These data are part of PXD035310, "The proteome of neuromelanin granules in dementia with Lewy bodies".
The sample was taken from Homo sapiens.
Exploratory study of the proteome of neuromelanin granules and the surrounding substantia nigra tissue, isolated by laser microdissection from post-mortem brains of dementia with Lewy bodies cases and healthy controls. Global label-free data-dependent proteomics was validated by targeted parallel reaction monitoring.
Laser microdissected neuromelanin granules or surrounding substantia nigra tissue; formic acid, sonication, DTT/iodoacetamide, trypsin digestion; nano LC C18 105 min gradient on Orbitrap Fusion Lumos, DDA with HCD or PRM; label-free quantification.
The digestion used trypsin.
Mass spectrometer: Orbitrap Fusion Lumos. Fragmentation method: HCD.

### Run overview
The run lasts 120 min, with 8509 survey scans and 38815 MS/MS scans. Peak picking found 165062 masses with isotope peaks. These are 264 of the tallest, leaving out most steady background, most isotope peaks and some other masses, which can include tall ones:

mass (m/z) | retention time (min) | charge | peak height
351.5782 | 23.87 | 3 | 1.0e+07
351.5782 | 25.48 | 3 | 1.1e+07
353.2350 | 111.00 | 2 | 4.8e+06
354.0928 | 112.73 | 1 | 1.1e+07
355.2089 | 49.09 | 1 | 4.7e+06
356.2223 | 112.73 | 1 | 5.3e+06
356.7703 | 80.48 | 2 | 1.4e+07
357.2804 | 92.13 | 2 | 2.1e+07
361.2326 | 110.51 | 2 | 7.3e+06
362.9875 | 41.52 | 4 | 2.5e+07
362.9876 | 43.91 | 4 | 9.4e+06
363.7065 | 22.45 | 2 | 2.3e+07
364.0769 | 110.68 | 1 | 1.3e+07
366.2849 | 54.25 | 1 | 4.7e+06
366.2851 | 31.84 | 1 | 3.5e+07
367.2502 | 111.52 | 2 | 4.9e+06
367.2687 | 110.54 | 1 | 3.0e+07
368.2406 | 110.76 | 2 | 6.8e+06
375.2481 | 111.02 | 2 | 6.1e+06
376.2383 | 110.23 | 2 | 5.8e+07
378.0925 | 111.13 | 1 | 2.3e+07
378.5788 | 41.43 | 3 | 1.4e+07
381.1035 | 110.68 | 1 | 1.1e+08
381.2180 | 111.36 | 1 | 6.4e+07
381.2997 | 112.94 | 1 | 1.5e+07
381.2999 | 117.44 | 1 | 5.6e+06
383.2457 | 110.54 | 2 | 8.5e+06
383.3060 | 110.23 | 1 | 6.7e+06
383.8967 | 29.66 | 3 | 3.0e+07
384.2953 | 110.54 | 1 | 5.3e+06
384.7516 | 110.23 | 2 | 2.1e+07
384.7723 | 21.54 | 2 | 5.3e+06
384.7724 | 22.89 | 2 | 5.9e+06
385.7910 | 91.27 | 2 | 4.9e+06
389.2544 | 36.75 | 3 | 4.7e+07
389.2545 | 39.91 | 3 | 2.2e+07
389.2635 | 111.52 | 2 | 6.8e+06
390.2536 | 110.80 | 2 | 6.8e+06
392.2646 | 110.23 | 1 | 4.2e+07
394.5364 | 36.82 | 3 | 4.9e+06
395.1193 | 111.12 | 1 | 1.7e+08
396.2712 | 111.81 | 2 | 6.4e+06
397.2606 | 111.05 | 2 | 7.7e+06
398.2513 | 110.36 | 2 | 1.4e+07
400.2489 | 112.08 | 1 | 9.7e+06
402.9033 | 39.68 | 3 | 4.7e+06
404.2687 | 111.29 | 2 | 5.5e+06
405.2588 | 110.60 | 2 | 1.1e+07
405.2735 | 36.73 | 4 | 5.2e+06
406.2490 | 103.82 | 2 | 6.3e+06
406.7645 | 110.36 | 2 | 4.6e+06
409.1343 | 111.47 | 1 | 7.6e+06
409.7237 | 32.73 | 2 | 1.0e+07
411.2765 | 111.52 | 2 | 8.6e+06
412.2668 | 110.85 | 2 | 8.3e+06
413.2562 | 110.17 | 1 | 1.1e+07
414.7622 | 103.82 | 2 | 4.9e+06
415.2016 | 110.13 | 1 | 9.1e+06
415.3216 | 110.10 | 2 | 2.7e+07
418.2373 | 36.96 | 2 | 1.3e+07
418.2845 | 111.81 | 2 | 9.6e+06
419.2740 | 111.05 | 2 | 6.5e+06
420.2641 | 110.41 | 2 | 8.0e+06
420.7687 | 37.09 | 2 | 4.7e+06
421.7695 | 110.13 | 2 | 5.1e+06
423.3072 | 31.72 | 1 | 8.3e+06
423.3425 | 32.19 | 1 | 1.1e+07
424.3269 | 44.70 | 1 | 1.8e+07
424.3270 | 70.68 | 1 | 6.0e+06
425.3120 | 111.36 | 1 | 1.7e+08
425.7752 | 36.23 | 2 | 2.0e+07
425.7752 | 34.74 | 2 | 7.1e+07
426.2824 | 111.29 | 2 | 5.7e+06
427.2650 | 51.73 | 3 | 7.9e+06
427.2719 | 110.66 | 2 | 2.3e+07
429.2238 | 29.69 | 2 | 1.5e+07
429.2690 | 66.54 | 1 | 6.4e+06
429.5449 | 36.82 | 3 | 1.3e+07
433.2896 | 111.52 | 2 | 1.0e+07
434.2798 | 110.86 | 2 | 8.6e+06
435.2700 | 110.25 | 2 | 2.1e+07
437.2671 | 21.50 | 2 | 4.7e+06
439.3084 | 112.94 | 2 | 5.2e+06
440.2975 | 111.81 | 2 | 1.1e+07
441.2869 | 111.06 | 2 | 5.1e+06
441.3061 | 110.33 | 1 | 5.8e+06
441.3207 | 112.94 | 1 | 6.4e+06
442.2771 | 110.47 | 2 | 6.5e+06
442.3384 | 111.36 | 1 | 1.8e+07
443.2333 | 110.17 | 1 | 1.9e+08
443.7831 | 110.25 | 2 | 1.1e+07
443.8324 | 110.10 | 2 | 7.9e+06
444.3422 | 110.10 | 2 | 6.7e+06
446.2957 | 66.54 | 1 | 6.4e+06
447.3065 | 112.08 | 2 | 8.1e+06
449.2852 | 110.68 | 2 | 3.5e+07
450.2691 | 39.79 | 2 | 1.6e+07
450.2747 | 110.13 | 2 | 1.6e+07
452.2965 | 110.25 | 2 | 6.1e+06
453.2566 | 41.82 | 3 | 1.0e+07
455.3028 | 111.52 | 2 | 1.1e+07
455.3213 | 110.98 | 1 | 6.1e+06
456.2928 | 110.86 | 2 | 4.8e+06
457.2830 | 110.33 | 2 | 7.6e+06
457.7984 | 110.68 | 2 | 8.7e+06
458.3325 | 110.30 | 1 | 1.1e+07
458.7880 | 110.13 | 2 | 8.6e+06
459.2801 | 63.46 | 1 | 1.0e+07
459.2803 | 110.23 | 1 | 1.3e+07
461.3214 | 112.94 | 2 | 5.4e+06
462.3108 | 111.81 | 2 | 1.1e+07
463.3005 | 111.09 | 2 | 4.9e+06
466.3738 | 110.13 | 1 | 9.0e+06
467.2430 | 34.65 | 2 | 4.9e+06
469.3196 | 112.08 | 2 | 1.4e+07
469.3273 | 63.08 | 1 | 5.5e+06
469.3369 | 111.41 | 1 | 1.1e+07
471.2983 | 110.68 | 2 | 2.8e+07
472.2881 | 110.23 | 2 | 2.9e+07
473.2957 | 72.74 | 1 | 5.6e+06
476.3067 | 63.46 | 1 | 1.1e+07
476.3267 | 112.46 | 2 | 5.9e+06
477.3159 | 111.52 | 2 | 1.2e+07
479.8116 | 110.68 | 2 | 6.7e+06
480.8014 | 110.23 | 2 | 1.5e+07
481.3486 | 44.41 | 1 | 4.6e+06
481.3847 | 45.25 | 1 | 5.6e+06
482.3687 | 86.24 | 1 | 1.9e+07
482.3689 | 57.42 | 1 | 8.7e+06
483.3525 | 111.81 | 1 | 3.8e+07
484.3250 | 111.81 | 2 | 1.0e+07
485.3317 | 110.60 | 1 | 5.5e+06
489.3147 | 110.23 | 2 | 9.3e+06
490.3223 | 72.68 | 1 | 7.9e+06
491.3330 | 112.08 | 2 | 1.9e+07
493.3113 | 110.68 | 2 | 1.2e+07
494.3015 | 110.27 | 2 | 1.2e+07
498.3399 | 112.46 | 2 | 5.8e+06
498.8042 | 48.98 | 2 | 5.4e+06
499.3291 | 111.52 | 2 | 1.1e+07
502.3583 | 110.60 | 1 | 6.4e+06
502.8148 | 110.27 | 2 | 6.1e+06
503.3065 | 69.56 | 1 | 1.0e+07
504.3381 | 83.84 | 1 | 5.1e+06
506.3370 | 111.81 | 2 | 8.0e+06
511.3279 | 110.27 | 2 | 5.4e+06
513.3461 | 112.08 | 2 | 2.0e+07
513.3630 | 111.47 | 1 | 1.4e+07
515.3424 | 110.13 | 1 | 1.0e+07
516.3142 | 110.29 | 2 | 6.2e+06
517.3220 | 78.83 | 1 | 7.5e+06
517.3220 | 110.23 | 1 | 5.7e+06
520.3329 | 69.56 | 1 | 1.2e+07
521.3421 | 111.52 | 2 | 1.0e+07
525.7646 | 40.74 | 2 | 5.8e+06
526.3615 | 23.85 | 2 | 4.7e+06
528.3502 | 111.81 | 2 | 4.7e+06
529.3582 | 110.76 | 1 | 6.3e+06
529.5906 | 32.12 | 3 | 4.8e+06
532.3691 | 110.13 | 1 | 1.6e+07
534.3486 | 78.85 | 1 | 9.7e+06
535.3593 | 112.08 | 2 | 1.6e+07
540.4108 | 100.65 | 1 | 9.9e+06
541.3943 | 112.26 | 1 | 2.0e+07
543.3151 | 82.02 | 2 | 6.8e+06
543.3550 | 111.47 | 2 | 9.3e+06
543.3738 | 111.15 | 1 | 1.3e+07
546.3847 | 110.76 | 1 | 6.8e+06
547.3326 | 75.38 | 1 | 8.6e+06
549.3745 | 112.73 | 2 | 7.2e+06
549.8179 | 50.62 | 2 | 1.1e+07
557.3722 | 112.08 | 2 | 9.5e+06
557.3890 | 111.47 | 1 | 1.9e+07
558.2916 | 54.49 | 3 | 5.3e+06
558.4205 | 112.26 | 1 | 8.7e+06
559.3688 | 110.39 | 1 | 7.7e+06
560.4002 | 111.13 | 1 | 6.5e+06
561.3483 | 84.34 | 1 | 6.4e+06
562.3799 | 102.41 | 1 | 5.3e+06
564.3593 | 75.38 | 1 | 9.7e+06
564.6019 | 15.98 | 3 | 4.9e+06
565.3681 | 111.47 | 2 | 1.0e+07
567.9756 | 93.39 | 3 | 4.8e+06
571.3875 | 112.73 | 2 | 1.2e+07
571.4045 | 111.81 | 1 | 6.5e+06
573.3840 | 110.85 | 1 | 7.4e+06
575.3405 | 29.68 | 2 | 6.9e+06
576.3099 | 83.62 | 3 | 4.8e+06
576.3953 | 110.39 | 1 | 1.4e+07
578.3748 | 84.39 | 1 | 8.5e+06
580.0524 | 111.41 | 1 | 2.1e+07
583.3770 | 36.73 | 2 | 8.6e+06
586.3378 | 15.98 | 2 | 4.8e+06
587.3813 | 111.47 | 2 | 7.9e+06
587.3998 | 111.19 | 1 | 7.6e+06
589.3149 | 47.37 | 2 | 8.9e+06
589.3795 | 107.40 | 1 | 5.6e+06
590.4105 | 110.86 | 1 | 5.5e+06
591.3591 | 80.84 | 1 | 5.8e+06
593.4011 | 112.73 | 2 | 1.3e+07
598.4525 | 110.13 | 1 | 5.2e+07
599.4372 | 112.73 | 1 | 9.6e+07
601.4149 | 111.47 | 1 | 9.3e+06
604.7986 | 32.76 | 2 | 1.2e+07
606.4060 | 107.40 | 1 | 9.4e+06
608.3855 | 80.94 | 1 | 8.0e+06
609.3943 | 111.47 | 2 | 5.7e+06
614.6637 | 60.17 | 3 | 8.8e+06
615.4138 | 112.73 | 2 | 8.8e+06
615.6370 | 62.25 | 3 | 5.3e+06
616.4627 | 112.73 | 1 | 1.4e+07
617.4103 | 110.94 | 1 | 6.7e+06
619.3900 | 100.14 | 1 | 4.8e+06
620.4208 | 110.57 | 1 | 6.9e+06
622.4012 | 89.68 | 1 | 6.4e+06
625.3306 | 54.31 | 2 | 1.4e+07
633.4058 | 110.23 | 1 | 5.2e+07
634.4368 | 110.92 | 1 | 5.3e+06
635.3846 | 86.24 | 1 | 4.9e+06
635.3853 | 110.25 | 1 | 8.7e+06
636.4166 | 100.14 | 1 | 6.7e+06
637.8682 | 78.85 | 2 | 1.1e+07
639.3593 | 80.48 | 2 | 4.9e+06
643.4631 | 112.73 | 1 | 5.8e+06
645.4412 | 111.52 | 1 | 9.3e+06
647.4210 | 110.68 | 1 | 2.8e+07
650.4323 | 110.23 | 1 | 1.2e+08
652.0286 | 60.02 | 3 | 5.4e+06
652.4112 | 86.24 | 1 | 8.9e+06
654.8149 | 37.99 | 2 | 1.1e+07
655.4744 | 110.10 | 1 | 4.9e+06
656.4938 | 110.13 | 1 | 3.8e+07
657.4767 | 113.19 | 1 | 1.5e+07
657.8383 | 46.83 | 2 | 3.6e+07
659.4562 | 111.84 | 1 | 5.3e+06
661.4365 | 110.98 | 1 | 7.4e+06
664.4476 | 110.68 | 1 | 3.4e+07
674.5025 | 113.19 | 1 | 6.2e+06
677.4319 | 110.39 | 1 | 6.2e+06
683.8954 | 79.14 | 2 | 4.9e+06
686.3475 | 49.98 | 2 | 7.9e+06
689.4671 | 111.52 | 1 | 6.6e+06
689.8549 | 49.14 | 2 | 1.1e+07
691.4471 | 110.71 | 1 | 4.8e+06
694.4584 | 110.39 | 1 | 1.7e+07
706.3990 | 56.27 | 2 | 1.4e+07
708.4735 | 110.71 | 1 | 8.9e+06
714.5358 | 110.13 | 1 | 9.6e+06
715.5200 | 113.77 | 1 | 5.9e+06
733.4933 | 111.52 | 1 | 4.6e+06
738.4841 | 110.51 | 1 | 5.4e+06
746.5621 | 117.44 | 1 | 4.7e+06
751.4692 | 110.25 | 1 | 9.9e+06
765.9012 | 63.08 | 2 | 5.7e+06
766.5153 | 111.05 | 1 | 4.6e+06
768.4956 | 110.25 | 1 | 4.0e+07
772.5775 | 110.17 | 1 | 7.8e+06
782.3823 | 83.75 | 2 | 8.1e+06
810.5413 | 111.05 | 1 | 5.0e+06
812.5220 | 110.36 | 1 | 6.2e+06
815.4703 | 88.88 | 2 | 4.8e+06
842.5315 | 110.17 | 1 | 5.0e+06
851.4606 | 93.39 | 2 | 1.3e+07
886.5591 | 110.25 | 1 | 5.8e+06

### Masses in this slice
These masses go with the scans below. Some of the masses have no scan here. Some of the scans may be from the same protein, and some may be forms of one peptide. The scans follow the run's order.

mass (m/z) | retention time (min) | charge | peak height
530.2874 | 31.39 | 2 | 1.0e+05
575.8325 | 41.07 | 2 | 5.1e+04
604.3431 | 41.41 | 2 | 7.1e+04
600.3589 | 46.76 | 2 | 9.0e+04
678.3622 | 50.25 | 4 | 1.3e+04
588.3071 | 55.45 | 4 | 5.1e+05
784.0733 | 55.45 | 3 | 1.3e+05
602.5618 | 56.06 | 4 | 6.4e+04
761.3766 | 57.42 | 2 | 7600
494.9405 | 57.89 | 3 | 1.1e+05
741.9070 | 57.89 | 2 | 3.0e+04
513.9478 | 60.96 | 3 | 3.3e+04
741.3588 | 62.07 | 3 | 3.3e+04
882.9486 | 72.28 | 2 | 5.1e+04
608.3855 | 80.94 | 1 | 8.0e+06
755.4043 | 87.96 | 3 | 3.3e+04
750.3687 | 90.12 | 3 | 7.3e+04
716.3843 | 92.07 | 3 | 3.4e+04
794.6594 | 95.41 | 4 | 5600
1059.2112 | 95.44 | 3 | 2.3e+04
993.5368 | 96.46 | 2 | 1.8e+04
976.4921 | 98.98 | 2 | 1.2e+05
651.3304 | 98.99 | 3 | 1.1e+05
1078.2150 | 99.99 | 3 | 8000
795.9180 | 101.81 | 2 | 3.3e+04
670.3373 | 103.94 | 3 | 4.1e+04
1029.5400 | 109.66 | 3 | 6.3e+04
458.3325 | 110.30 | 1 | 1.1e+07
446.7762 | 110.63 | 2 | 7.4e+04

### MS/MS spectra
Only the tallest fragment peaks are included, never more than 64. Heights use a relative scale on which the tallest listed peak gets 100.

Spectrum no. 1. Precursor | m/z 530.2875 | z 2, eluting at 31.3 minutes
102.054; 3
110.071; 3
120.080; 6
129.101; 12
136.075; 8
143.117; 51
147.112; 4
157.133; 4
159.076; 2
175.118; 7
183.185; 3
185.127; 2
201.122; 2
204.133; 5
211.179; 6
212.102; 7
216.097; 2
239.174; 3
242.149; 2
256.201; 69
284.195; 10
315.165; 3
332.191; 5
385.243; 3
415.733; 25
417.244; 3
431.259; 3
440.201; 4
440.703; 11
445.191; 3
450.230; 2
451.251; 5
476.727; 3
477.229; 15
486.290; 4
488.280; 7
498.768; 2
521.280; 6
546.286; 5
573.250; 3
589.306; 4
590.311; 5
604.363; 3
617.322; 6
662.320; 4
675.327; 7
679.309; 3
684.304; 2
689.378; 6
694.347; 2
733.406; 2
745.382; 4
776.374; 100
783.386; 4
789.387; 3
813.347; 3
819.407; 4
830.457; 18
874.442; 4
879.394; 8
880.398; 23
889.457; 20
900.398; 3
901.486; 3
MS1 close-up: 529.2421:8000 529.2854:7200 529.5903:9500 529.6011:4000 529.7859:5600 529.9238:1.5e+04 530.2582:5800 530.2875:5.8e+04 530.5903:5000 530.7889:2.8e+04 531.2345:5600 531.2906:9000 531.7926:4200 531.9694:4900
Best candidate: [Carbamidomethyl]-LITEDVQGK (90%)
Fragment ions: 102.054 = E immonium, 129.101 = y1-H2O, 143.117 = a1, 147.112 = y1, 204.133 = y2, 256.201 = a2, 284.195 = b2, 315.165 = y3-NH3, 332.191 = y3, 385.243 = b3, 431.259 = y4, 445.191 = internal TEDV, 521.280 = parent-H2O++, 546.286 = y5, 675.327 = y6, 776.374 = y7, 889.457 = y8

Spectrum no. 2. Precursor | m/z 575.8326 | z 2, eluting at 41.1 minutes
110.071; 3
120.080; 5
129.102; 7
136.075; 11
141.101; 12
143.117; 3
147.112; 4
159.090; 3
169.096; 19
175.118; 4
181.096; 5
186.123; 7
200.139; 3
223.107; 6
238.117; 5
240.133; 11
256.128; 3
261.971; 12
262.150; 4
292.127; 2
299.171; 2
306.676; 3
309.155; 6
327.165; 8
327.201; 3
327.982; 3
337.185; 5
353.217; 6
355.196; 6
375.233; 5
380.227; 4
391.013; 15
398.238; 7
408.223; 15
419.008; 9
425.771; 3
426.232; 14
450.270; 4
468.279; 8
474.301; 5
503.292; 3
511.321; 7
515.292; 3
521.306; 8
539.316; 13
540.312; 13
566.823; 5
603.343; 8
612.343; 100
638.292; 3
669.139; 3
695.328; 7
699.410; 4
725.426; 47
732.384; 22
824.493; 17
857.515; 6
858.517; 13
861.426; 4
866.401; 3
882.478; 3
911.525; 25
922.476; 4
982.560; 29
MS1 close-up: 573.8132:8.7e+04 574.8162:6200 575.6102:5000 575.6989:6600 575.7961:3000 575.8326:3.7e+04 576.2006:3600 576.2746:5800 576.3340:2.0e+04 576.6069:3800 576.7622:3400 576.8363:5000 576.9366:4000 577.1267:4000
Best candidate: APASVLPAATPR (99%)
Fragment ions: 141.101 = a2, 169.096 = b2, 175.118 = y1, 238.117 = internal PAS-H2O, 240.133 = b3, 256.128 = internal PAS, 299.171 = a4, 306.676 = y6++, 309.155 = b4-H2O, 327.165 = b4, 353.217 = internal LPAA, 355.196 = internal PASV, 398.238 = a5, 408.223 = b5-H2O, 426.232 = b5, 468.279 = internal PASVL, 511.321 = a6, 515.292 = y5, 521.306 = b6-H2O, 539.316 = b6, 540.312 = y11++, 566.823 = parent-H2O++, 612.343 = y6, 725.426 = y7, 824.493 = y8, 911.525 = y9, 982.560 = y10

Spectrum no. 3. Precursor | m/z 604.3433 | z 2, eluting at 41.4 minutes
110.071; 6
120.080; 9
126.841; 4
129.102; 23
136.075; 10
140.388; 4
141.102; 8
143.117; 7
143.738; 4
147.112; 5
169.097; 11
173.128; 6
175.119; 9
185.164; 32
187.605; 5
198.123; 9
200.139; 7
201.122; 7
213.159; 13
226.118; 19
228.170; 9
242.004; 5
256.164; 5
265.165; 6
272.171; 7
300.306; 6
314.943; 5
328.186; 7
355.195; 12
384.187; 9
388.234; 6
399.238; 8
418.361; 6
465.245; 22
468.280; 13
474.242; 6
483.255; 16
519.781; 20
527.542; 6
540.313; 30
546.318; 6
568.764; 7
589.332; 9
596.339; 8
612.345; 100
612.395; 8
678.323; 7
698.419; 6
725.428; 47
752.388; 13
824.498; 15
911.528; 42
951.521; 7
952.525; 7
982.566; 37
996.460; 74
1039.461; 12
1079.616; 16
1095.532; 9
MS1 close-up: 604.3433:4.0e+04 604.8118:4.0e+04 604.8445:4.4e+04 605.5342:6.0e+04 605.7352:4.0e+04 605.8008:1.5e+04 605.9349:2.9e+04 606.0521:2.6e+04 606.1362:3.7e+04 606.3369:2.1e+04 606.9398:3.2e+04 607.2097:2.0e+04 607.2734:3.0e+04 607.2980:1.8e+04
Relative to scan 2, this peptide measures about 57.02 Da heavier. Shared peaks include scan 2's y1, y6, y7, y8, y9, y10 and y11++. Shifted by that mass: that scan's b2 to 226.118, b4 to 384.187, b5 to 483.255, b6 to 596.339.
Best candidate: [Carbamidomethyl]-APASVLPAATPR (80%)
Fragment ions: 141.102 = internal PA-CO, 169.097 = internal PA, 175.119 = y1, 185.164 = internal VL-CO, 198.123 = a2, 213.159 = internal VL, 226.118 = b2, 272.171 = y2, 355.195 = internal PASV, 384.187 = b4, 465.245 = b5-H2O, 468.280 = internal PASVL, 483.255 = b5, 540.313 = y11++, 596.339 = b6, 612.345 = y6, 725.428 = y7, 824.498 = y8, 911.528 = y9, 982.566 = y10, 1079.616 = y11

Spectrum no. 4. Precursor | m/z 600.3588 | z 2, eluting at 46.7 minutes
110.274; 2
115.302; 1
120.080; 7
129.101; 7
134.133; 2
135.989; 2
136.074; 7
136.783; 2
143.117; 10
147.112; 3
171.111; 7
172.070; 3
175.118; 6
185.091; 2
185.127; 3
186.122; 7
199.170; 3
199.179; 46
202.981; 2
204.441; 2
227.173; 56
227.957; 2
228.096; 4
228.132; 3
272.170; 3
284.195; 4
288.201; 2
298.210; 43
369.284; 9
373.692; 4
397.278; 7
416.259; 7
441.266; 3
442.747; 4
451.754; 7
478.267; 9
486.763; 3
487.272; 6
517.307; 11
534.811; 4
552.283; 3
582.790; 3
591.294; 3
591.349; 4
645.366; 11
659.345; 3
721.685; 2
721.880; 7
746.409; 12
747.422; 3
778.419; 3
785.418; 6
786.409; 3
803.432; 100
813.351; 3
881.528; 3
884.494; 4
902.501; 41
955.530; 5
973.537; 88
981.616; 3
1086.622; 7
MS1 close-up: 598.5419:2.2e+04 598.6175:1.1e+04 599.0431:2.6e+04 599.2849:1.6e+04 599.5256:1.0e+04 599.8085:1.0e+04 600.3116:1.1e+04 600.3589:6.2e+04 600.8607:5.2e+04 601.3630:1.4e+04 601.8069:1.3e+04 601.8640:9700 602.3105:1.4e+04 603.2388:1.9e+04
Best candidate: ILAVGTQTGALR (99%)
Fragment ions: 143.117 = internal AV-CO, 171.111 = internal AV, 175.118 = y1, 185.127 = internal LA, 199.179 = a2, 227.173 = b2, 228.132 = internal AVG, 284.195 = internal LAV, 288.201 = y2, 298.210 = b3, 369.284 = a4, 397.278 = b4, 416.259 = y4, 442.747 = y9-H2O++, 451.754 = y9++, 478.267 = y10-H2O++, 487.272 = y10++, 517.307 = y5, 534.811 = y11-H2O++, 591.349 = parent-H2O++, 645.366 = y6, 746.409 = y7, 785.418 = y8-H2O, 786.409 = y8-NH3, 803.432 = y8, 884.494 = y9-H2O, 902.501 = y9, 955.530 = y10-H2O, 973.537 = y10, 1086.622 = y11

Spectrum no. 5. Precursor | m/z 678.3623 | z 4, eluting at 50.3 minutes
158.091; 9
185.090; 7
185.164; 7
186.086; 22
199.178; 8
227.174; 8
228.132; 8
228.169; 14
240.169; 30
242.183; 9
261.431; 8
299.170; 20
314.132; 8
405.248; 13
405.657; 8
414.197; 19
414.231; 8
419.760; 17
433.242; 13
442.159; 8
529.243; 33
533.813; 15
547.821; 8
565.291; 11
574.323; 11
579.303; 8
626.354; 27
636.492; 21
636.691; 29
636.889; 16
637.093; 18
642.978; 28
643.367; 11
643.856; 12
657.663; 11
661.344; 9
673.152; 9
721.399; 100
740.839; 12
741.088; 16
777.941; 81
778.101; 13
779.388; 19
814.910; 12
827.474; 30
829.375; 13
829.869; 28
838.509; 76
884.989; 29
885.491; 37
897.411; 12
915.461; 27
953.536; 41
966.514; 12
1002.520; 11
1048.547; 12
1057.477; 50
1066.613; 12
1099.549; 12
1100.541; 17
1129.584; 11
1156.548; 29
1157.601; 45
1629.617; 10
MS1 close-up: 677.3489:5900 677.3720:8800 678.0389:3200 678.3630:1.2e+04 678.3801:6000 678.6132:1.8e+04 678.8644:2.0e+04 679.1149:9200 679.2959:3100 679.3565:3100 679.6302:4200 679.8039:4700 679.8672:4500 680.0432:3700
Best candidate: VKE[Carbamidomethyl]TTYYDVLGVKPNATQEELKK (35%)
Fragment ions: 228.169 = b2, 414.231 = b3, 442.159 = internal YYD, 529.243 = b8++, 579.303 = y10++, 721.399 = y13++, 777.941 = y14++, 779.388 = b6, 827.474 = y15++, 884.989 = y16++, 885.491 = y16++ isotope, 966.514 = y17++, 1057.477 = b8, 1156.548 = b9, 1157.601 = y10

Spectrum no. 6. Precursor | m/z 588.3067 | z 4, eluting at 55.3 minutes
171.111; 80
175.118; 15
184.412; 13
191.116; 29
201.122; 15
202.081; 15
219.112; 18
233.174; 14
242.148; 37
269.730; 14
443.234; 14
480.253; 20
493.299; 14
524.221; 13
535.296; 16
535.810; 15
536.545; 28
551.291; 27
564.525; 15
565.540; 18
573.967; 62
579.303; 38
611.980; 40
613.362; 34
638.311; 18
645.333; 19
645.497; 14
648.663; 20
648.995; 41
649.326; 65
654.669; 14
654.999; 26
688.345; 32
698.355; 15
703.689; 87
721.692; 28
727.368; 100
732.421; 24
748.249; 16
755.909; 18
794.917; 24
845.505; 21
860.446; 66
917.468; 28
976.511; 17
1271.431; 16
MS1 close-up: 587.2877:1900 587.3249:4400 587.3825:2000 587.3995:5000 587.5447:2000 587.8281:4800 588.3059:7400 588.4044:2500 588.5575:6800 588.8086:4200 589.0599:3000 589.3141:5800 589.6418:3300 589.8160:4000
Best candidate: AVAFQNPQTHVIENLHAAAYR (99%)
Fragment ions: 171.111 = b2, 175.118 = y1, 191.116 = internal AF-CO, 219.112 = internal AF, 242.148 = b3, 480.253 = y4, 551.291 = y5, 573.967 = y15+++, 579.303 = y10++, 611.980 = y16+++, 645.333 = b12-NH3++, 654.669 = y17+++, 654.999 = y17+++ isotope, 688.345 = y6, 703.689 = y18+++, 727.368 = y19+++, 860.446 = y15++, 917.468 = y16++

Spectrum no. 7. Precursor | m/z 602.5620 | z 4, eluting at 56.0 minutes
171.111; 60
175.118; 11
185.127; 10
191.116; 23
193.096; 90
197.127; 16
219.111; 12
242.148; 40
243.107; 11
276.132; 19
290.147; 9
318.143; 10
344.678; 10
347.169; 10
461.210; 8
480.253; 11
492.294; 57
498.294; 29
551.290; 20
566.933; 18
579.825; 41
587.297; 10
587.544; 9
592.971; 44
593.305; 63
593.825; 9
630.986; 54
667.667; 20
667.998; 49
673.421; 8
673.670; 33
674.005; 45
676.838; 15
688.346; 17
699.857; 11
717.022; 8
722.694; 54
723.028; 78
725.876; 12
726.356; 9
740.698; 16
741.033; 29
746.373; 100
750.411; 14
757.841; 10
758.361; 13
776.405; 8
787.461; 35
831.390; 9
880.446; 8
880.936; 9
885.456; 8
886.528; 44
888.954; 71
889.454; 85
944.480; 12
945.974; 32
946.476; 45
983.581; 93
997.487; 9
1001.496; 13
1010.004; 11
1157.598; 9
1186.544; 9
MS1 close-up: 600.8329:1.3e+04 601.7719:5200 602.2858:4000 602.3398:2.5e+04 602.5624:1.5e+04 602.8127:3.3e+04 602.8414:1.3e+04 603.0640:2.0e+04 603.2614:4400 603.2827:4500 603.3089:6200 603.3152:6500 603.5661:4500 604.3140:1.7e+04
Compared with scan 6, this peptide measures about 57.02 Da heavier. Recurring here: that scan's b2, b3, y1, y4, y5 and y6. Moved by the same mass, divided by the ion's charge: scan 6's y15++ to 888.954, y15+++ to 592.971, y16++ to 945.974, y16+++ to 630.986, y17+++ to 673.670.
Best candidate: AVAFQNPQTH[Carbamidomethyl]VIENLHAAAYR (65%); AVAFQNPQTHVIE[Carbamidomethyl]NLHAAAYR (5%)
These differ only in where the modification sits.
Fragment ions under the best match: 171.111 = b2, 175.118 = y1, 242.148 = b3, 344.678 = y6++, 347.169 = internal AFQ, 461.210 = internal AFQN, 480.253 = y4, 551.290 = y5, 592.971 = y15+++, 593.305 = y15+++ isotope, 630.986 = y16+++, 673.670 = y17+++, 674.005 = y17+++ isotope, 688.346 = y6, 722.694 = y18+++, 723.028 = y18+++ isotope, 725.876 = y12++, 746.373 = y19+++, 776.405 = y13++, 880.446 = y15-NH3++, 888.954 = y15++, 889.454 = y15++ isotope, 945.974 = y16++, 946.476 = y16++ isotope, 1001.496 = y17-NH3++, 1010.004 = y17++, 1157.598 = y10

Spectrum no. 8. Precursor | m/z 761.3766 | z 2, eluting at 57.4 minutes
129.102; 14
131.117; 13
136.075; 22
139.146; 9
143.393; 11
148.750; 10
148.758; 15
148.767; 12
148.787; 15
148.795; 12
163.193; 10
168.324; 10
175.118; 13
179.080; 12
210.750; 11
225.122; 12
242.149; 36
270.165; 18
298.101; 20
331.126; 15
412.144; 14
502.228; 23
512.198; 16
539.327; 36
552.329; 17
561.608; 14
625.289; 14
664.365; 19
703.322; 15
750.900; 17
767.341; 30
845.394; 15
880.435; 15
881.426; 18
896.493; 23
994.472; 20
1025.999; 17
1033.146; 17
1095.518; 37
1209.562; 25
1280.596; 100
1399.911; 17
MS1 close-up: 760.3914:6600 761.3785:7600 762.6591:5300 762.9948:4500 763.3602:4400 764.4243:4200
Best candidate: LQANTNLWNEYR (99%)
Fragment ions: 136.075 = Y immonium, 175.118 = y1, 225.122 = b2-NH3, 242.149 = b2, 625.289 = b6-NH3, 767.341 = y5, 880.435 = y6, 994.472 = y7, 1095.518 = y8, 1209.562 = y9, 1280.596 = y10

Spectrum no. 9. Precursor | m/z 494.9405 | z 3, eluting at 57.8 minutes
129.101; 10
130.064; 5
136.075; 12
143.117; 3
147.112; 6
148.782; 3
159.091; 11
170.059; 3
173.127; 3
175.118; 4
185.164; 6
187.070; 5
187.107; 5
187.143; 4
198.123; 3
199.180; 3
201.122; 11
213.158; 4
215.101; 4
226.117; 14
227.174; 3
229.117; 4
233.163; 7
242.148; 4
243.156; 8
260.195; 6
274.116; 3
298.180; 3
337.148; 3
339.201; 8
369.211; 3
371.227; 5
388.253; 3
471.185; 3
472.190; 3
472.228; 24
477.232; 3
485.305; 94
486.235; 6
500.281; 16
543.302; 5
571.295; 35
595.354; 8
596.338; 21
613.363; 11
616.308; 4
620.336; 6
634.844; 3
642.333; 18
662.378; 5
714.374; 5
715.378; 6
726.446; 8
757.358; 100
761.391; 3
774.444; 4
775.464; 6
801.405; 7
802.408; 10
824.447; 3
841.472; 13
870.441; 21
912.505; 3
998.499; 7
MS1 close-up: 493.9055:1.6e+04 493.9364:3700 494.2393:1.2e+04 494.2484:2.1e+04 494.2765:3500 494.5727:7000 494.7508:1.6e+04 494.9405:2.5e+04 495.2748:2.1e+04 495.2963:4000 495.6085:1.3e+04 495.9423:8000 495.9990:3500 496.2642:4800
Best candidate: RWEVADLQPQLK (99%)
Fragment ions: 129.101 = y1-H2O, 147.112 = y1, 159.091 = W immonium, 187.070 = internal AD, 198.123 = internal QP-CO, 201.122 = internal EV-CO, 226.117 = internal QP, 229.117 = internal EV, 242.148 = internal LQ, 243.156 = y4++, 260.195 = y2, 339.201 = internal LQP, 371.227 = y3-NH3, 388.253 = y3, 472.228 = b3, 485.305 = y4, 486.235 = internal WEVA, 543.302 = a4, 571.295 = b4, 596.338 = y5-NH3, 613.363 = y5, 642.333 = b5, 726.446 = y6, 757.358 = b6, 824.447 = y7-NH3, 841.472 = y7, 870.441 = b7, 912.505 = y8, 998.499 = b8

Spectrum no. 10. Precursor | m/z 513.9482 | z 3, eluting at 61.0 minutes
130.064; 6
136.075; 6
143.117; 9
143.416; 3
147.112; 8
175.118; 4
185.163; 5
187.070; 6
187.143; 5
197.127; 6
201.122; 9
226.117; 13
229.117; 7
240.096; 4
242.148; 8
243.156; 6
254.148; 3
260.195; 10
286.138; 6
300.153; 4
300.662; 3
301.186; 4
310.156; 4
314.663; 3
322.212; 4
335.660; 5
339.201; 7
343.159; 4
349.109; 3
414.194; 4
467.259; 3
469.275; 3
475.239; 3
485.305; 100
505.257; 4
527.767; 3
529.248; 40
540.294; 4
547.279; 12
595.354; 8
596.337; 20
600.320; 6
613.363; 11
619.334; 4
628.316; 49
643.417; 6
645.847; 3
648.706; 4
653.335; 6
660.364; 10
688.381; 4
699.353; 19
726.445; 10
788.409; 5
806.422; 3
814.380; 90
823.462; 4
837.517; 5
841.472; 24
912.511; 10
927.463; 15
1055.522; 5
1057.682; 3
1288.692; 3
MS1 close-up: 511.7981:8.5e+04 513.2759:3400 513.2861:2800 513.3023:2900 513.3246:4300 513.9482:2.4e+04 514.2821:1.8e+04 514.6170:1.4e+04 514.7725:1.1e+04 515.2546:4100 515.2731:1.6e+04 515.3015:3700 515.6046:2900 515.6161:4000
Against scan 9, this peptide measures about 57.02 Da heavier. The peaks in common include scan 9's y1, y2, y4, y4++, y5, y6, y7 and y8. Shifted by that mass: that scan's b3 to 529.248, b4 to 628.316, b5 to 699.353, b6 to 814.380, b7 to 927.463.
Best candidate: [Carbamidomethyl]-RWEVADLQPQLK (70%)
Fragment ions: 147.112 = y1, 187.070 = internal AD, 201.122 = internal EV-CO, 226.117 = internal QP, 229.117 = internal EV, 242.148 = internal LQ, 243.156 = y4++, 260.195 = y2, 286.138 = internal VAD, 300.153 = internal EVA, 314.663 = b4++, 339.201 = internal LQP, 467.259 = internal LQPQ, 485.305 = y4, 529.248 = b3, 596.337 = y5-NH3, 600.320 = a4, 613.363 = y5, 628.316 = b4, 699.353 = b5, 726.445 = y6, 814.380 = b6, 823.462 = y7-H2O, 841.472 = y7, 912.511 = y8, 927.463 = b7, 1055.522 = b8

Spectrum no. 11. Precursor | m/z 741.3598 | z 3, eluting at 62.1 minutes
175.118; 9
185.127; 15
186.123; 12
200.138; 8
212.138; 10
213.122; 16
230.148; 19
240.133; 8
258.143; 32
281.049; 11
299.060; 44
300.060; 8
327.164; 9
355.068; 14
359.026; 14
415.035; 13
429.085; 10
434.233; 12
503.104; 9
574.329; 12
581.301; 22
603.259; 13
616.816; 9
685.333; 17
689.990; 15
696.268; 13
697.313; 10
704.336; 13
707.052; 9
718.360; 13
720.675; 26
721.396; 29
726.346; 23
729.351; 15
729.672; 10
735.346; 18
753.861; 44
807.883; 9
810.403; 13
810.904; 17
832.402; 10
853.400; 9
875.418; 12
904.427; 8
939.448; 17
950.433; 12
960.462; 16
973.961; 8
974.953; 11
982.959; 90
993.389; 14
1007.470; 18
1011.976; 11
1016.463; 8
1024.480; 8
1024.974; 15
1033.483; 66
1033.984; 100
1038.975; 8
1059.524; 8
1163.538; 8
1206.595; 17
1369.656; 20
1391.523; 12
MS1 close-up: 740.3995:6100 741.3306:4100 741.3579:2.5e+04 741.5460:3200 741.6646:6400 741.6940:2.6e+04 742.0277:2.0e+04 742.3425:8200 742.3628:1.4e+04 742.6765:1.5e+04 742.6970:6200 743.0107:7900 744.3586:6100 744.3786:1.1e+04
Best candidate: [Carbamidomethyl]-VTSEELHYFVQNHFTSAR (80%)
Fragment ions: 175.118 = y1, 230.148 = a2, 240.133 = b2-H2O, 258.143 = b2, 327.164 = b3-H2O, 434.233 = y4, 581.301 = y5, 603.259 = b5, 685.333 = y11++, 718.360 = y6, 735.346 = parent-H2O+++, 753.861 = y12++, 810.403 = y13++, 810.904 = y13++ isotope, 832.402 = y7, 853.400 = b7, 939.448 = y15++, 960.462 = y8, 973.961 = y16-H2O++, 982.959 = y16++, 1016.463 = b8, 1024.480 = b17++, 1024.974 = y17-NH3++, 1033.483 = y17++, 1033.984 = y17++ isotope, 1059.524 = y9, 1163.538 = b9, 1206.595 = y10, 1369.656 = y11

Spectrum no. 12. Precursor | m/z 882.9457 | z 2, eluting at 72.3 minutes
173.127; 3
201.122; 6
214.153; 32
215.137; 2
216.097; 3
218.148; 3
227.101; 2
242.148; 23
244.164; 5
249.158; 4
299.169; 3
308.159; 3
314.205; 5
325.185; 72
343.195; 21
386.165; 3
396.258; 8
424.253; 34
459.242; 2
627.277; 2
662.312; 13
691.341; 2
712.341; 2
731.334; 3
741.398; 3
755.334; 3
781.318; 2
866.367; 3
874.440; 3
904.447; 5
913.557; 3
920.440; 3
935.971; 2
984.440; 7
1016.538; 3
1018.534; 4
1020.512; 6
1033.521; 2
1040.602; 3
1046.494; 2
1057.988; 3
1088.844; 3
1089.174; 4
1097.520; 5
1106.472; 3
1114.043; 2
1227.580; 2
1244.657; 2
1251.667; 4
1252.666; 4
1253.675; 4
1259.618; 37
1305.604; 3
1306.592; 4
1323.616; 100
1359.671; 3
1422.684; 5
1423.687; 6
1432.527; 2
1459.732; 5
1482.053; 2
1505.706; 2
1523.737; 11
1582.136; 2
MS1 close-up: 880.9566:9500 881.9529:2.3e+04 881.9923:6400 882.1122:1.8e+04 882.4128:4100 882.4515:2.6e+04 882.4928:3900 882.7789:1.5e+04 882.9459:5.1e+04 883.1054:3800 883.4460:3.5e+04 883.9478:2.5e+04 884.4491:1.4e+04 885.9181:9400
Best candidate: [Carbamidomethyl]-ALTVPELTQQM[Oxidation]FDAK (70%)
Fragment ions: 201.122 = y2-NH3, 214.153 = a2, 215.137 = internal LT, 218.148 = y2, 227.101 = internal PE, 242.148 = b2, 314.205 = internal LTV, 325.185 = b3-H2O, 343.195 = b3, 424.253 = b4-H2O, 627.277 = y5, 662.312 = y11++, 691.341 = y6-CH4SO, 755.334 = y6, 866.367 = y7-NH3, 920.440 = y8-CH4SO, 984.440 = y8, 1033.521 = y9-CH4SO, 1097.520 = y9, 1259.618 = y11-CH4SO, 1305.604 = y11-H2O, 1306.592 = y11-NH3, 1323.616 = y11, 1422.684 = y12, 1423.687 = y12 isotope, 1459.732 = y13-CH4SO, 1523.737 = y13

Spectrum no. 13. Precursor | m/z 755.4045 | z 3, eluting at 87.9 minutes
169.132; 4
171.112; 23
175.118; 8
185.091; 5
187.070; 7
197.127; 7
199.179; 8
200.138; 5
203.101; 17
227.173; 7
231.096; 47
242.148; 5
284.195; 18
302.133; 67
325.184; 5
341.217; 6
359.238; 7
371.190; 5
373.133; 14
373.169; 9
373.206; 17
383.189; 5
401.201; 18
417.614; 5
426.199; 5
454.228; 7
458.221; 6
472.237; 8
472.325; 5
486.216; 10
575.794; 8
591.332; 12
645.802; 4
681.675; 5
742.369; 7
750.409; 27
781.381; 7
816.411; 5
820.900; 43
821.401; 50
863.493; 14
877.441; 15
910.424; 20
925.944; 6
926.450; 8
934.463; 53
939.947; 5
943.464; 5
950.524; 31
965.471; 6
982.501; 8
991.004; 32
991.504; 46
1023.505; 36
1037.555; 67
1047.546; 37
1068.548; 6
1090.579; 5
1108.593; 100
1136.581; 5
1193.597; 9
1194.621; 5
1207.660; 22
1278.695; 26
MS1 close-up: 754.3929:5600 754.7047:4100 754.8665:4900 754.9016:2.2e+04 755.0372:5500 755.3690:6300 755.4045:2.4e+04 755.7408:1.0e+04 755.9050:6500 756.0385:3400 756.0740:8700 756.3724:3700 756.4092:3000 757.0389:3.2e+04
Best candidate: AVLLNLGTIELYGSNDPYRR (90%)
Fragment ions: 171.112 = b2, 175.118 = y1, 284.195 = b3, 341.217 = internal LLN, 401.201 = internal GTIE, 591.332 = y4, 820.900 = y14++, 821.401 = y14++ isotope, 877.441 = y15++, 925.944 = y16-NH3++, 926.450 = y16-NH3++ isotope, 934.463 = y16++, 991.004 = y17++, 991.504 = y17++ isotope, 1047.546 = y18++
Probably co-isolated: DAEGILEDLQSYR (2+), giving 187.070 = b2, 373.133 = b4, 486.216 = b5, 781.381 = y6, 910.424 = y7, 1023.505 = y8, 1136.581 = y9

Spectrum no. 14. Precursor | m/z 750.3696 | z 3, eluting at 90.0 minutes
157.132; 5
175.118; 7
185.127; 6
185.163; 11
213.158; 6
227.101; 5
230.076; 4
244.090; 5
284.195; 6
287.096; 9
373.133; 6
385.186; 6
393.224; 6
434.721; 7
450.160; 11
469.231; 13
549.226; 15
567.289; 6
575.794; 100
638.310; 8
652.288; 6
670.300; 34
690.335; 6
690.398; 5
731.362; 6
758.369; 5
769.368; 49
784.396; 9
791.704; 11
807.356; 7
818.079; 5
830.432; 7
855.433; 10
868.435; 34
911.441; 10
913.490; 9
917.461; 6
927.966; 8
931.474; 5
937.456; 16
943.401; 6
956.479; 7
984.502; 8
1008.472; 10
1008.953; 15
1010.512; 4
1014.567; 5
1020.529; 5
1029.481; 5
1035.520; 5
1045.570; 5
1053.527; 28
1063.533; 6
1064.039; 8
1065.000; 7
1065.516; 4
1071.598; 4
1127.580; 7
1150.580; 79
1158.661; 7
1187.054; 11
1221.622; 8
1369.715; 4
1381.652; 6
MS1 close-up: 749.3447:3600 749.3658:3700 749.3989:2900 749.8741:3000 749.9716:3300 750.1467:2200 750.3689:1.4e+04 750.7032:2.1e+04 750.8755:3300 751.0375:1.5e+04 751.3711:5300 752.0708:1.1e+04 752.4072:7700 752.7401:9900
Best candidate: [Carbamidomethyl]-VPADTEVVC[Carbamidomethyl]APPTAYIDFAR (65%)
Fragment ions: 175.118 = y1, 393.224 = y3, 575.794 = y10++, 652.288 = b6-H2O, 670.300 = b6, 769.368 = b7, 784.396 = y6, 855.433 = y7, 868.435 = b8, 956.479 = y8, 1035.520 = y9-H2O, 1053.527 = y9, 1150.580 = y10, 1221.622 = y11, 1381.652 = y12

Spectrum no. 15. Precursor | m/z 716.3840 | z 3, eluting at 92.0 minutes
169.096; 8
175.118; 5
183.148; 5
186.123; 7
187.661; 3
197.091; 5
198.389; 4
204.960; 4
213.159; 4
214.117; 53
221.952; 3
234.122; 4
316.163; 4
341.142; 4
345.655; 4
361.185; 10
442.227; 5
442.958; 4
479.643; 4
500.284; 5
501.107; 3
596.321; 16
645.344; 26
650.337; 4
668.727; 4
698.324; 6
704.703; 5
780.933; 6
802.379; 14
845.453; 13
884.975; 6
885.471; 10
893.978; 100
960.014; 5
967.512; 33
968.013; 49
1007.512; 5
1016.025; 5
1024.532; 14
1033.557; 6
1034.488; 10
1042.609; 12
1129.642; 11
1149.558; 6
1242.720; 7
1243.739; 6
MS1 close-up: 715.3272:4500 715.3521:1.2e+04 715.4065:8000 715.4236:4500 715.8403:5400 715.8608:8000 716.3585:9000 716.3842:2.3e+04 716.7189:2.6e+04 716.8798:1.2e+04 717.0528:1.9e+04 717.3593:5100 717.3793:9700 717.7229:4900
Best candidate: VNFPENGFLSPDKLSLLEK (90%)
Fragment ions: 186.123 = a2, 197.091 = b2-NH3, 214.117 = b2, 341.142 = internal PEN, 361.185 = b3, 596.321 = y16+++, 645.344 = y17+++, 780.933 = y14++, 845.453 = y15++, 884.975 = y16-H2O++, 885.471 = y16-NH3++, 893.978 = y16++, 967.512 = y17++, 968.013 = y17++ isotope, 1016.025 = y18-NH3++, 1024.532 = y18++, 1042.609 = y9, 1129.642 = y10, 1242.720 = y11

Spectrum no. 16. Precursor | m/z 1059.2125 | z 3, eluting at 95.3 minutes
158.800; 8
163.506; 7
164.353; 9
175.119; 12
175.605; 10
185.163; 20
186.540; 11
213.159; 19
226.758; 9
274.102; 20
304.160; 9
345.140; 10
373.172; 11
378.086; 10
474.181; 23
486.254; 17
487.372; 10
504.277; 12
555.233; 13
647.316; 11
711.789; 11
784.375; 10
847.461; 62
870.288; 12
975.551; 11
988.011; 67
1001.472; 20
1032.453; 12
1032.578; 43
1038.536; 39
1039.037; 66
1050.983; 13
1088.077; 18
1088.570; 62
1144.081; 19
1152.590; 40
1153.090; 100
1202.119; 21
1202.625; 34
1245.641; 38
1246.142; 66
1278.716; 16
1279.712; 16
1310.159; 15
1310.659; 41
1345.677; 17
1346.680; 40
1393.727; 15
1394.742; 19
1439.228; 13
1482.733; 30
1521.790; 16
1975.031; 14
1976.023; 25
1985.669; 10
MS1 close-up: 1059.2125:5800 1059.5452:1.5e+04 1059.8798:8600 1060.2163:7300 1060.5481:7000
Best candidate: IVSGEAESVEVTPENLQDFVGKPVFTVER (99%)
Fragment ions: 175.119 = y1, 185.163 = a2, 213.159 = b2, 274.102 = internal SGE, 304.160 = y2, 345.140 = internal SGEA, 373.172 = internal VSGE, 486.254 = b5, 504.277 = y4, 847.461 = y7, 975.551 = y8, 988.011 = y17++, 1001.472 = b10, 1032.578 = y9, 1038.536 = y18++, 1039.037 = y18++ isotope, 1088.077 = y19++, 1144.081 = y20-NH3++, 1152.590 = y20++, 1153.090 = y20++ isotope, 1202.119 = y21++, 1202.625 = y21++ isotope, 1245.641 = y22++, 1246.142 = y22++ isotope, 1278.716 = y11, 1279.712 = y11 isotope, 1310.159 = y23++, 1310.659 = y23++ isotope, 1345.677 = y24++, 1393.727 = y12, 1394.742 = y12 isotope, 1521.790 = y13, 1975.031 = y17, 1976.023 = y17 isotope

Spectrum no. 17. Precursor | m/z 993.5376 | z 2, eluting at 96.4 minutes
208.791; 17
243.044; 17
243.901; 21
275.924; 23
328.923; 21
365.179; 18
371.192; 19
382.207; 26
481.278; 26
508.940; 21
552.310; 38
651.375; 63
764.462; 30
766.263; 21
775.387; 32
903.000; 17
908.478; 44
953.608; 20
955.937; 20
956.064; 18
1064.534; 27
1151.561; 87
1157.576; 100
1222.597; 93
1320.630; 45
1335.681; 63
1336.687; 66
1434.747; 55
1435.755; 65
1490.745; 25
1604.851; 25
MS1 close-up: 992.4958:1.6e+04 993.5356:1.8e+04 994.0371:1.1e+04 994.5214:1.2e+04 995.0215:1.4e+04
Best candidate: [Carbamidomethyl]-LPNGLVIASLENYSPVSR (40%)
Fragment ions: 365.179 = b3-NH3, 371.192 = internal SPVS, 382.207 = b3, 552.310 = b5, 651.375 = b6, 764.462 = b7, 908.478 = y17++, 1064.534 = y9, 1151.561 = y10, 1222.597 = y11, 1335.681 = y12, 1336.687 = y12 isotope, 1434.747 = y13, 1435.755 = y13 isotope, 1604.851 = y15

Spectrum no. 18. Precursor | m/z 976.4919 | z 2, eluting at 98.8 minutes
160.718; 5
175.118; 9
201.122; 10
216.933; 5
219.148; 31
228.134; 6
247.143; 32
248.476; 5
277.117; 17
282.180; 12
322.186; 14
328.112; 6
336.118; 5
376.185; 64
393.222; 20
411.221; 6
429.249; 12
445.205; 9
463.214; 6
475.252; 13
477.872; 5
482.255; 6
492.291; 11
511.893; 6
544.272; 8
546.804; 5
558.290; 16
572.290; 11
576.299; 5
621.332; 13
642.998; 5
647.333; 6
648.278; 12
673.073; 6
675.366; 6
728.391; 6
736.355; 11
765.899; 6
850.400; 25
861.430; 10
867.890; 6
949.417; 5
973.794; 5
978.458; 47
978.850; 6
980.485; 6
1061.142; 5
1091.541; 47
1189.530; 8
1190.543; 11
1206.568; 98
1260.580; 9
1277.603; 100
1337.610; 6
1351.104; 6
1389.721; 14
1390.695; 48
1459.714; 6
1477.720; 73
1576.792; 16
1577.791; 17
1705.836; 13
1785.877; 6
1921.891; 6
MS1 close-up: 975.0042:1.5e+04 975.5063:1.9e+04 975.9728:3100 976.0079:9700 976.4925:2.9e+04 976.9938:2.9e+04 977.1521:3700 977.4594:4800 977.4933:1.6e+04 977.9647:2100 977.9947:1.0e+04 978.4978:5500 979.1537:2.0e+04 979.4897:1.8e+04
Best candidate: VFEVSLADLQNDEVAFR (99%)
Fragment ions: 175.118 = y1, 201.122 = internal SL, 219.148 = a2, 247.143 = b2, 277.117 = internal FE, 322.186 = y2, 376.185 = b3, 393.222 = y3, 463.214 = internal FEVS, 475.252 = b4, 492.291 = y4, 544.272 = b5-H2O, 621.332 = y5, 675.366 = b6, 728.391 = b7-H2O, 736.355 = y6, 850.400 = y7, 861.430 = b8, 978.458 = y8, 1091.541 = y9, 1206.568 = y10, 1260.580 = y11-NH3, 1277.603 = y11, 1390.695 = y12, 1459.714 = y13-H2O, 1477.720 = y13, 1576.792 = y14, 1577.791 = y14 isotope, 1705.836 = y15

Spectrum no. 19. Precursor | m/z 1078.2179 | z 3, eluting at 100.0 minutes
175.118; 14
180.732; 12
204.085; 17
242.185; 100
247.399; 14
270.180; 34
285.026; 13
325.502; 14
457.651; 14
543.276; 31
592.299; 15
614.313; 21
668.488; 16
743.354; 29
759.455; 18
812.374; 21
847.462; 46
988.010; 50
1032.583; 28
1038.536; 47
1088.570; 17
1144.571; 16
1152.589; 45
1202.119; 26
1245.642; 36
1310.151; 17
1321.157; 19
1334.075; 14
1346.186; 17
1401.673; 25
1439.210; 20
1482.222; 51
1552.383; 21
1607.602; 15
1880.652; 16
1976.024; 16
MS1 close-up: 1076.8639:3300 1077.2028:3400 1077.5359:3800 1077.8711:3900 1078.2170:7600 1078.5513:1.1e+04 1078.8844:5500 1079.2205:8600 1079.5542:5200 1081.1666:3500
Best candidate: [Carbamidomethyl]-IVSGEAESVEVTPENLQDFVGKPVFTVER (35%)
Fragment ions: 175.118 = y1, 242.185 = a2, 270.180 = b2, 543.276 = b5, 614.313 = b6, 743.354 = b7, 812.374 = b8-H2O, 847.462 = y7, 988.010 = y17++, 1032.583 = y9, 1038.536 = y18++, 1152.589 = y20++, 1202.119 = y21++, 1245.642 = y22++, 1310.151 = y23++, 1401.673 = y25-NH3++, 1482.222 = y27++

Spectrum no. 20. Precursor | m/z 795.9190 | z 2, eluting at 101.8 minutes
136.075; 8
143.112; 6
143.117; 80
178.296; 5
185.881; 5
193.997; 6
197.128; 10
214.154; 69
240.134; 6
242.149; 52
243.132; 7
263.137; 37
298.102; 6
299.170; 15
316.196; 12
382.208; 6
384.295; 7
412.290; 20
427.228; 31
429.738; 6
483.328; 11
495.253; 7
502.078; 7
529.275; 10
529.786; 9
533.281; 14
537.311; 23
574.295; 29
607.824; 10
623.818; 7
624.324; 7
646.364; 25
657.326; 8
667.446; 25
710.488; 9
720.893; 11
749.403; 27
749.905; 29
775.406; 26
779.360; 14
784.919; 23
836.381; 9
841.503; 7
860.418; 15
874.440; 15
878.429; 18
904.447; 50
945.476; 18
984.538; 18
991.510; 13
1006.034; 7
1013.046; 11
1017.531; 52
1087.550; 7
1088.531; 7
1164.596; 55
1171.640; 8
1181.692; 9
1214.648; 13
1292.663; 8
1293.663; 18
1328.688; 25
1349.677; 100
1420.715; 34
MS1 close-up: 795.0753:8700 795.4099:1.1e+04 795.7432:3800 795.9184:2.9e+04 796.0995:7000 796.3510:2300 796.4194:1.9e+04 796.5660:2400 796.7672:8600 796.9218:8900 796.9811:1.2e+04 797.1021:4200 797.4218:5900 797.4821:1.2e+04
Best candidate: [Carbamidomethyl]-LAGQFLEELRNPF (80%)
Fragment ions: 143.117 = a1, 214.154 = a2, 242.149 = b2, 243.132 = internal LE, 263.137 = y2, 299.170 = b3, 427.228 = b4, 533.281 = y4, 574.295 = b5, 607.824 = b10++, 646.364 = y5, 775.406 = y6, 904.447 = y7, 1017.531 = y8, 1164.596 = y9, 1214.648 = b10, 1292.663 = y10, 1328.688 = b11, 1349.677 = y11, 1420.715 = y12

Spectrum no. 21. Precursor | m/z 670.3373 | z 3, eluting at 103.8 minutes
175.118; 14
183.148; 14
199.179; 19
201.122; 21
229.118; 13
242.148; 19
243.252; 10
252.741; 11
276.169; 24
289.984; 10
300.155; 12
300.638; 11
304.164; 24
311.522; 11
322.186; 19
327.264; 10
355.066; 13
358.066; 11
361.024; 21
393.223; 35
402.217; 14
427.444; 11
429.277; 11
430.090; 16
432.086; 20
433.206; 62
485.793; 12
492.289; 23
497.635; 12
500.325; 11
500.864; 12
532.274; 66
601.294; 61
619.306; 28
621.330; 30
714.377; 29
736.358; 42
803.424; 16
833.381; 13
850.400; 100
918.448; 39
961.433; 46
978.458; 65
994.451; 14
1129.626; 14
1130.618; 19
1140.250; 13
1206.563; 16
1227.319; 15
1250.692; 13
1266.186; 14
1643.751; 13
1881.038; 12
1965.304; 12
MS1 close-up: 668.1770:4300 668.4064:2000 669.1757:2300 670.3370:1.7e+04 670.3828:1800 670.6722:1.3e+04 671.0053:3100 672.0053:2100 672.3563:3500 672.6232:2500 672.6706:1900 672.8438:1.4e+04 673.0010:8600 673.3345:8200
Compared with scan 18, this peptide measures about 57.02 Da heavier. Shared peaks include scan 18's y2, y3, y4, y5, y6, y7, y8 and y10. Shifted by that mass: that scan's b2 to 304.164, b3 to 433.206, b4 to 532.274, b8 to 918.448.
Best candidate: [Carbamidomethyl]-VFEVSLADLQNDEVAFR (70%)
Fragment ions: 175.118 = y1, 201.122 = internal SL, 229.118 = internal EV, 242.148 = internal LQ, 276.169 = a2, 300.155 = internal LAD, 304.164 = b2, 322.186 = y2, 393.223 = y3, 433.206 = b3, 492.289 = y4, 532.274 = b4, 601.294 = b5-H2O, 619.306 = b5, 621.330 = y5, 714.377 = b6-H2O, 736.358 = y6, 803.424 = b7, 833.381 = y7-NH3, 850.400 = y7, 918.448 = b8, 961.433 = y8-NH3, 978.458 = y8, 1206.563 = y10

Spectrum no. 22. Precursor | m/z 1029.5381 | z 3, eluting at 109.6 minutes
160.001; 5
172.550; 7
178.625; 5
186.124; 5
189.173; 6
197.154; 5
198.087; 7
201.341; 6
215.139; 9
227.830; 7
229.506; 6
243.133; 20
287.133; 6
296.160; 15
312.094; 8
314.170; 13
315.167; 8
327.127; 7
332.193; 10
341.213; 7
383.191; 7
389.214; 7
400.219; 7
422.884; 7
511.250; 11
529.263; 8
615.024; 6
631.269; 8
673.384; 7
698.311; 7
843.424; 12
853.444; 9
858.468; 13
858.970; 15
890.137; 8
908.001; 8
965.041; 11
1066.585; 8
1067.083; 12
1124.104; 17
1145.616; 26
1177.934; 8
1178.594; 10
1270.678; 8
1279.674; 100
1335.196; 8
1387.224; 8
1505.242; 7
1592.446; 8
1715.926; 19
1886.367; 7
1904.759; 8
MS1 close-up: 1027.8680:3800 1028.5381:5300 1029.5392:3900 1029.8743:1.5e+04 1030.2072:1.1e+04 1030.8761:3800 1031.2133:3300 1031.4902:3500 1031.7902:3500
Best candidate: ELASQPDVDGFLVGGASLK[Carbamidomethyl]PEFVDIINAK (35%)
Fragment ions: 215.139 = a2, 243.133 = b2, 287.133 = internal ASQ, 296.160 = b3-H2O, 314.170 = b3, 315.167 = y3-NH3, 332.193 = y3, 383.191 = b4-H2O, 400.219 = internal LASQ, 511.250 = b5-H2O, 529.263 = b5, 631.269 = internal PDVDGF, 673.384 = y6, 858.468 = y16++, 858.970 = y16++ isotope, 908.001 = y17++, 1066.585 = y20++, 1067.083 = y20++ isotope, 1124.104 = y21++, 1145.616 = y10, 1270.678 = y24-H2O++, 1279.674 = y24++, 1335.196 = y25-NH3++, 1387.224 = y26++, 1715.926 = y16

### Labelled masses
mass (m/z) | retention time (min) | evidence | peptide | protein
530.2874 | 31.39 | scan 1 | [Carbamidomethyl]-LITEDVQGK | RPS3A
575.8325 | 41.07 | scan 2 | APASVLPAATPR | PRKAR2A
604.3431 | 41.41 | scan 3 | [Carbamidomethyl]-APASVLPAATPR (uncertain) | PRKAR2A, if the peptide is right
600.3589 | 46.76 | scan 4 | ILAVGTQTGALR | STXBP5
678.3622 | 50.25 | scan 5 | VKE[Carbamidomethyl]TTYYDVLGVKPNATQEELKK (only a guess) | DNAJA1, if the peptide is right
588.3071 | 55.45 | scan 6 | AVAFQNPQTHVIENLHAAAYR | UQCRC2
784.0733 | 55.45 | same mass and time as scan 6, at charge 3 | AVAFQNPQTHVIENLHAAAYR | UQCRC2
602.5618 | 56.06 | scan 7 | AVAFQNPQTH[Carbamidomethyl]VIENLHAAAYR (uncertain) | UQCRC2, if the peptide is right
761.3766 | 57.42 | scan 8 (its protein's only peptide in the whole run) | LQANTNLWNEYR | EPM2AIP1 (rests on one peptide)
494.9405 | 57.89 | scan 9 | RWEVADLQPQLK | UQCRC2
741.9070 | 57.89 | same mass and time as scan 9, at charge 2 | RWEVADLQPQLK | UQCRC2
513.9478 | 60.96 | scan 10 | [Carbamidomethyl]-RWEVADLQPQLK (uncertain) | UQCRC2, if the peptide is right
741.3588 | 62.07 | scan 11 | [Carbamidomethyl]-VTSEELHYFVQNHFTSAR (uncertain) | UQCRC2, if the peptide is right
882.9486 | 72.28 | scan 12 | [Carbamidomethyl]-ALTVPELTQQM[Oxidation]FDAK (uncertain) | TUBB4A (or a close relative), if the peptide is right
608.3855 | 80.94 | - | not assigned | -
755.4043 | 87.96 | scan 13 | AVLLNLGTIELYGSNDPYRR | STXBP5
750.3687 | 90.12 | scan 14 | [Carbamidomethyl]-VPADTEVVC[Carbamidomethyl]APPTAYIDFAR (uncertain) | TPI1, if the peptide is right
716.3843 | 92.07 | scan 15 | VNFPENGFLSPDKLSLLEK | DNAJA1
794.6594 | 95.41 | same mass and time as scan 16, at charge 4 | IVSGEAESVEVTPENLQDFVGKPVFTVER | LONP1
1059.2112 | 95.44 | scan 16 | IVSGEAESVEVTPENLQDFVGKPVFTVER | LONP1
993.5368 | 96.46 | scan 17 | [Carbamidomethyl]-LPNGLVIASLENYSPVSR (only a guess) | UQCRC2, if the peptide is right
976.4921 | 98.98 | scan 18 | VFEVSLADLQNDEVAFR | RPS3A
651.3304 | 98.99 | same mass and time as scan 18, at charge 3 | VFEVSLADLQNDEVAFR | RPS3A
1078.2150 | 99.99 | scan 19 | [Carbamidomethyl]-IVSGEAESVEVTPENLQDFVGKPVFTVER (only a guess) | LONP1, if the peptide is right
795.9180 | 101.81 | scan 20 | [Carbamidomethyl]-LAGQFLEELRNPF (uncertain) | MOG, if the peptide is right
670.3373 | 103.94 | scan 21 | [Carbamidomethyl]-VFEVSLADLQNDEVAFR (uncertain) | RPS3A, if the peptide is right
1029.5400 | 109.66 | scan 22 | ELASQPDVDGFLVGGASLK[Carbamidomethyl]PEFVDIINAK (only a guess) | TPI1, if the peptide is right
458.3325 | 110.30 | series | probably a PEG-type polymer or detergent, in a series with steps of C2H4O | -
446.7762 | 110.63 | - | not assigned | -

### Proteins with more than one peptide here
- Scans 1 and 18: 2 peptides of Small ribosomal subunit protein eS1 (RPS3A, P61247). These scans cover residues 66-82 and 86-94 of its 264 residues. Scan 21 may belong here too.
- Scans 4 and 13: 2 peptides of Syntaxin-binding protein 5 (STXBP5, Q5T5C0). These scans cover residues 71-82 and 661-680 of its 1151 residues.
- Scans 6 and 9: 2 peptides of Cytochrome b-c1 complex subunit 2, mitochondrial (UQCRC2, P22695). These scans cover residues 148-159 and 163-183 of its 453 residues. Scans 7, 10, 11 and 17 may belong here too.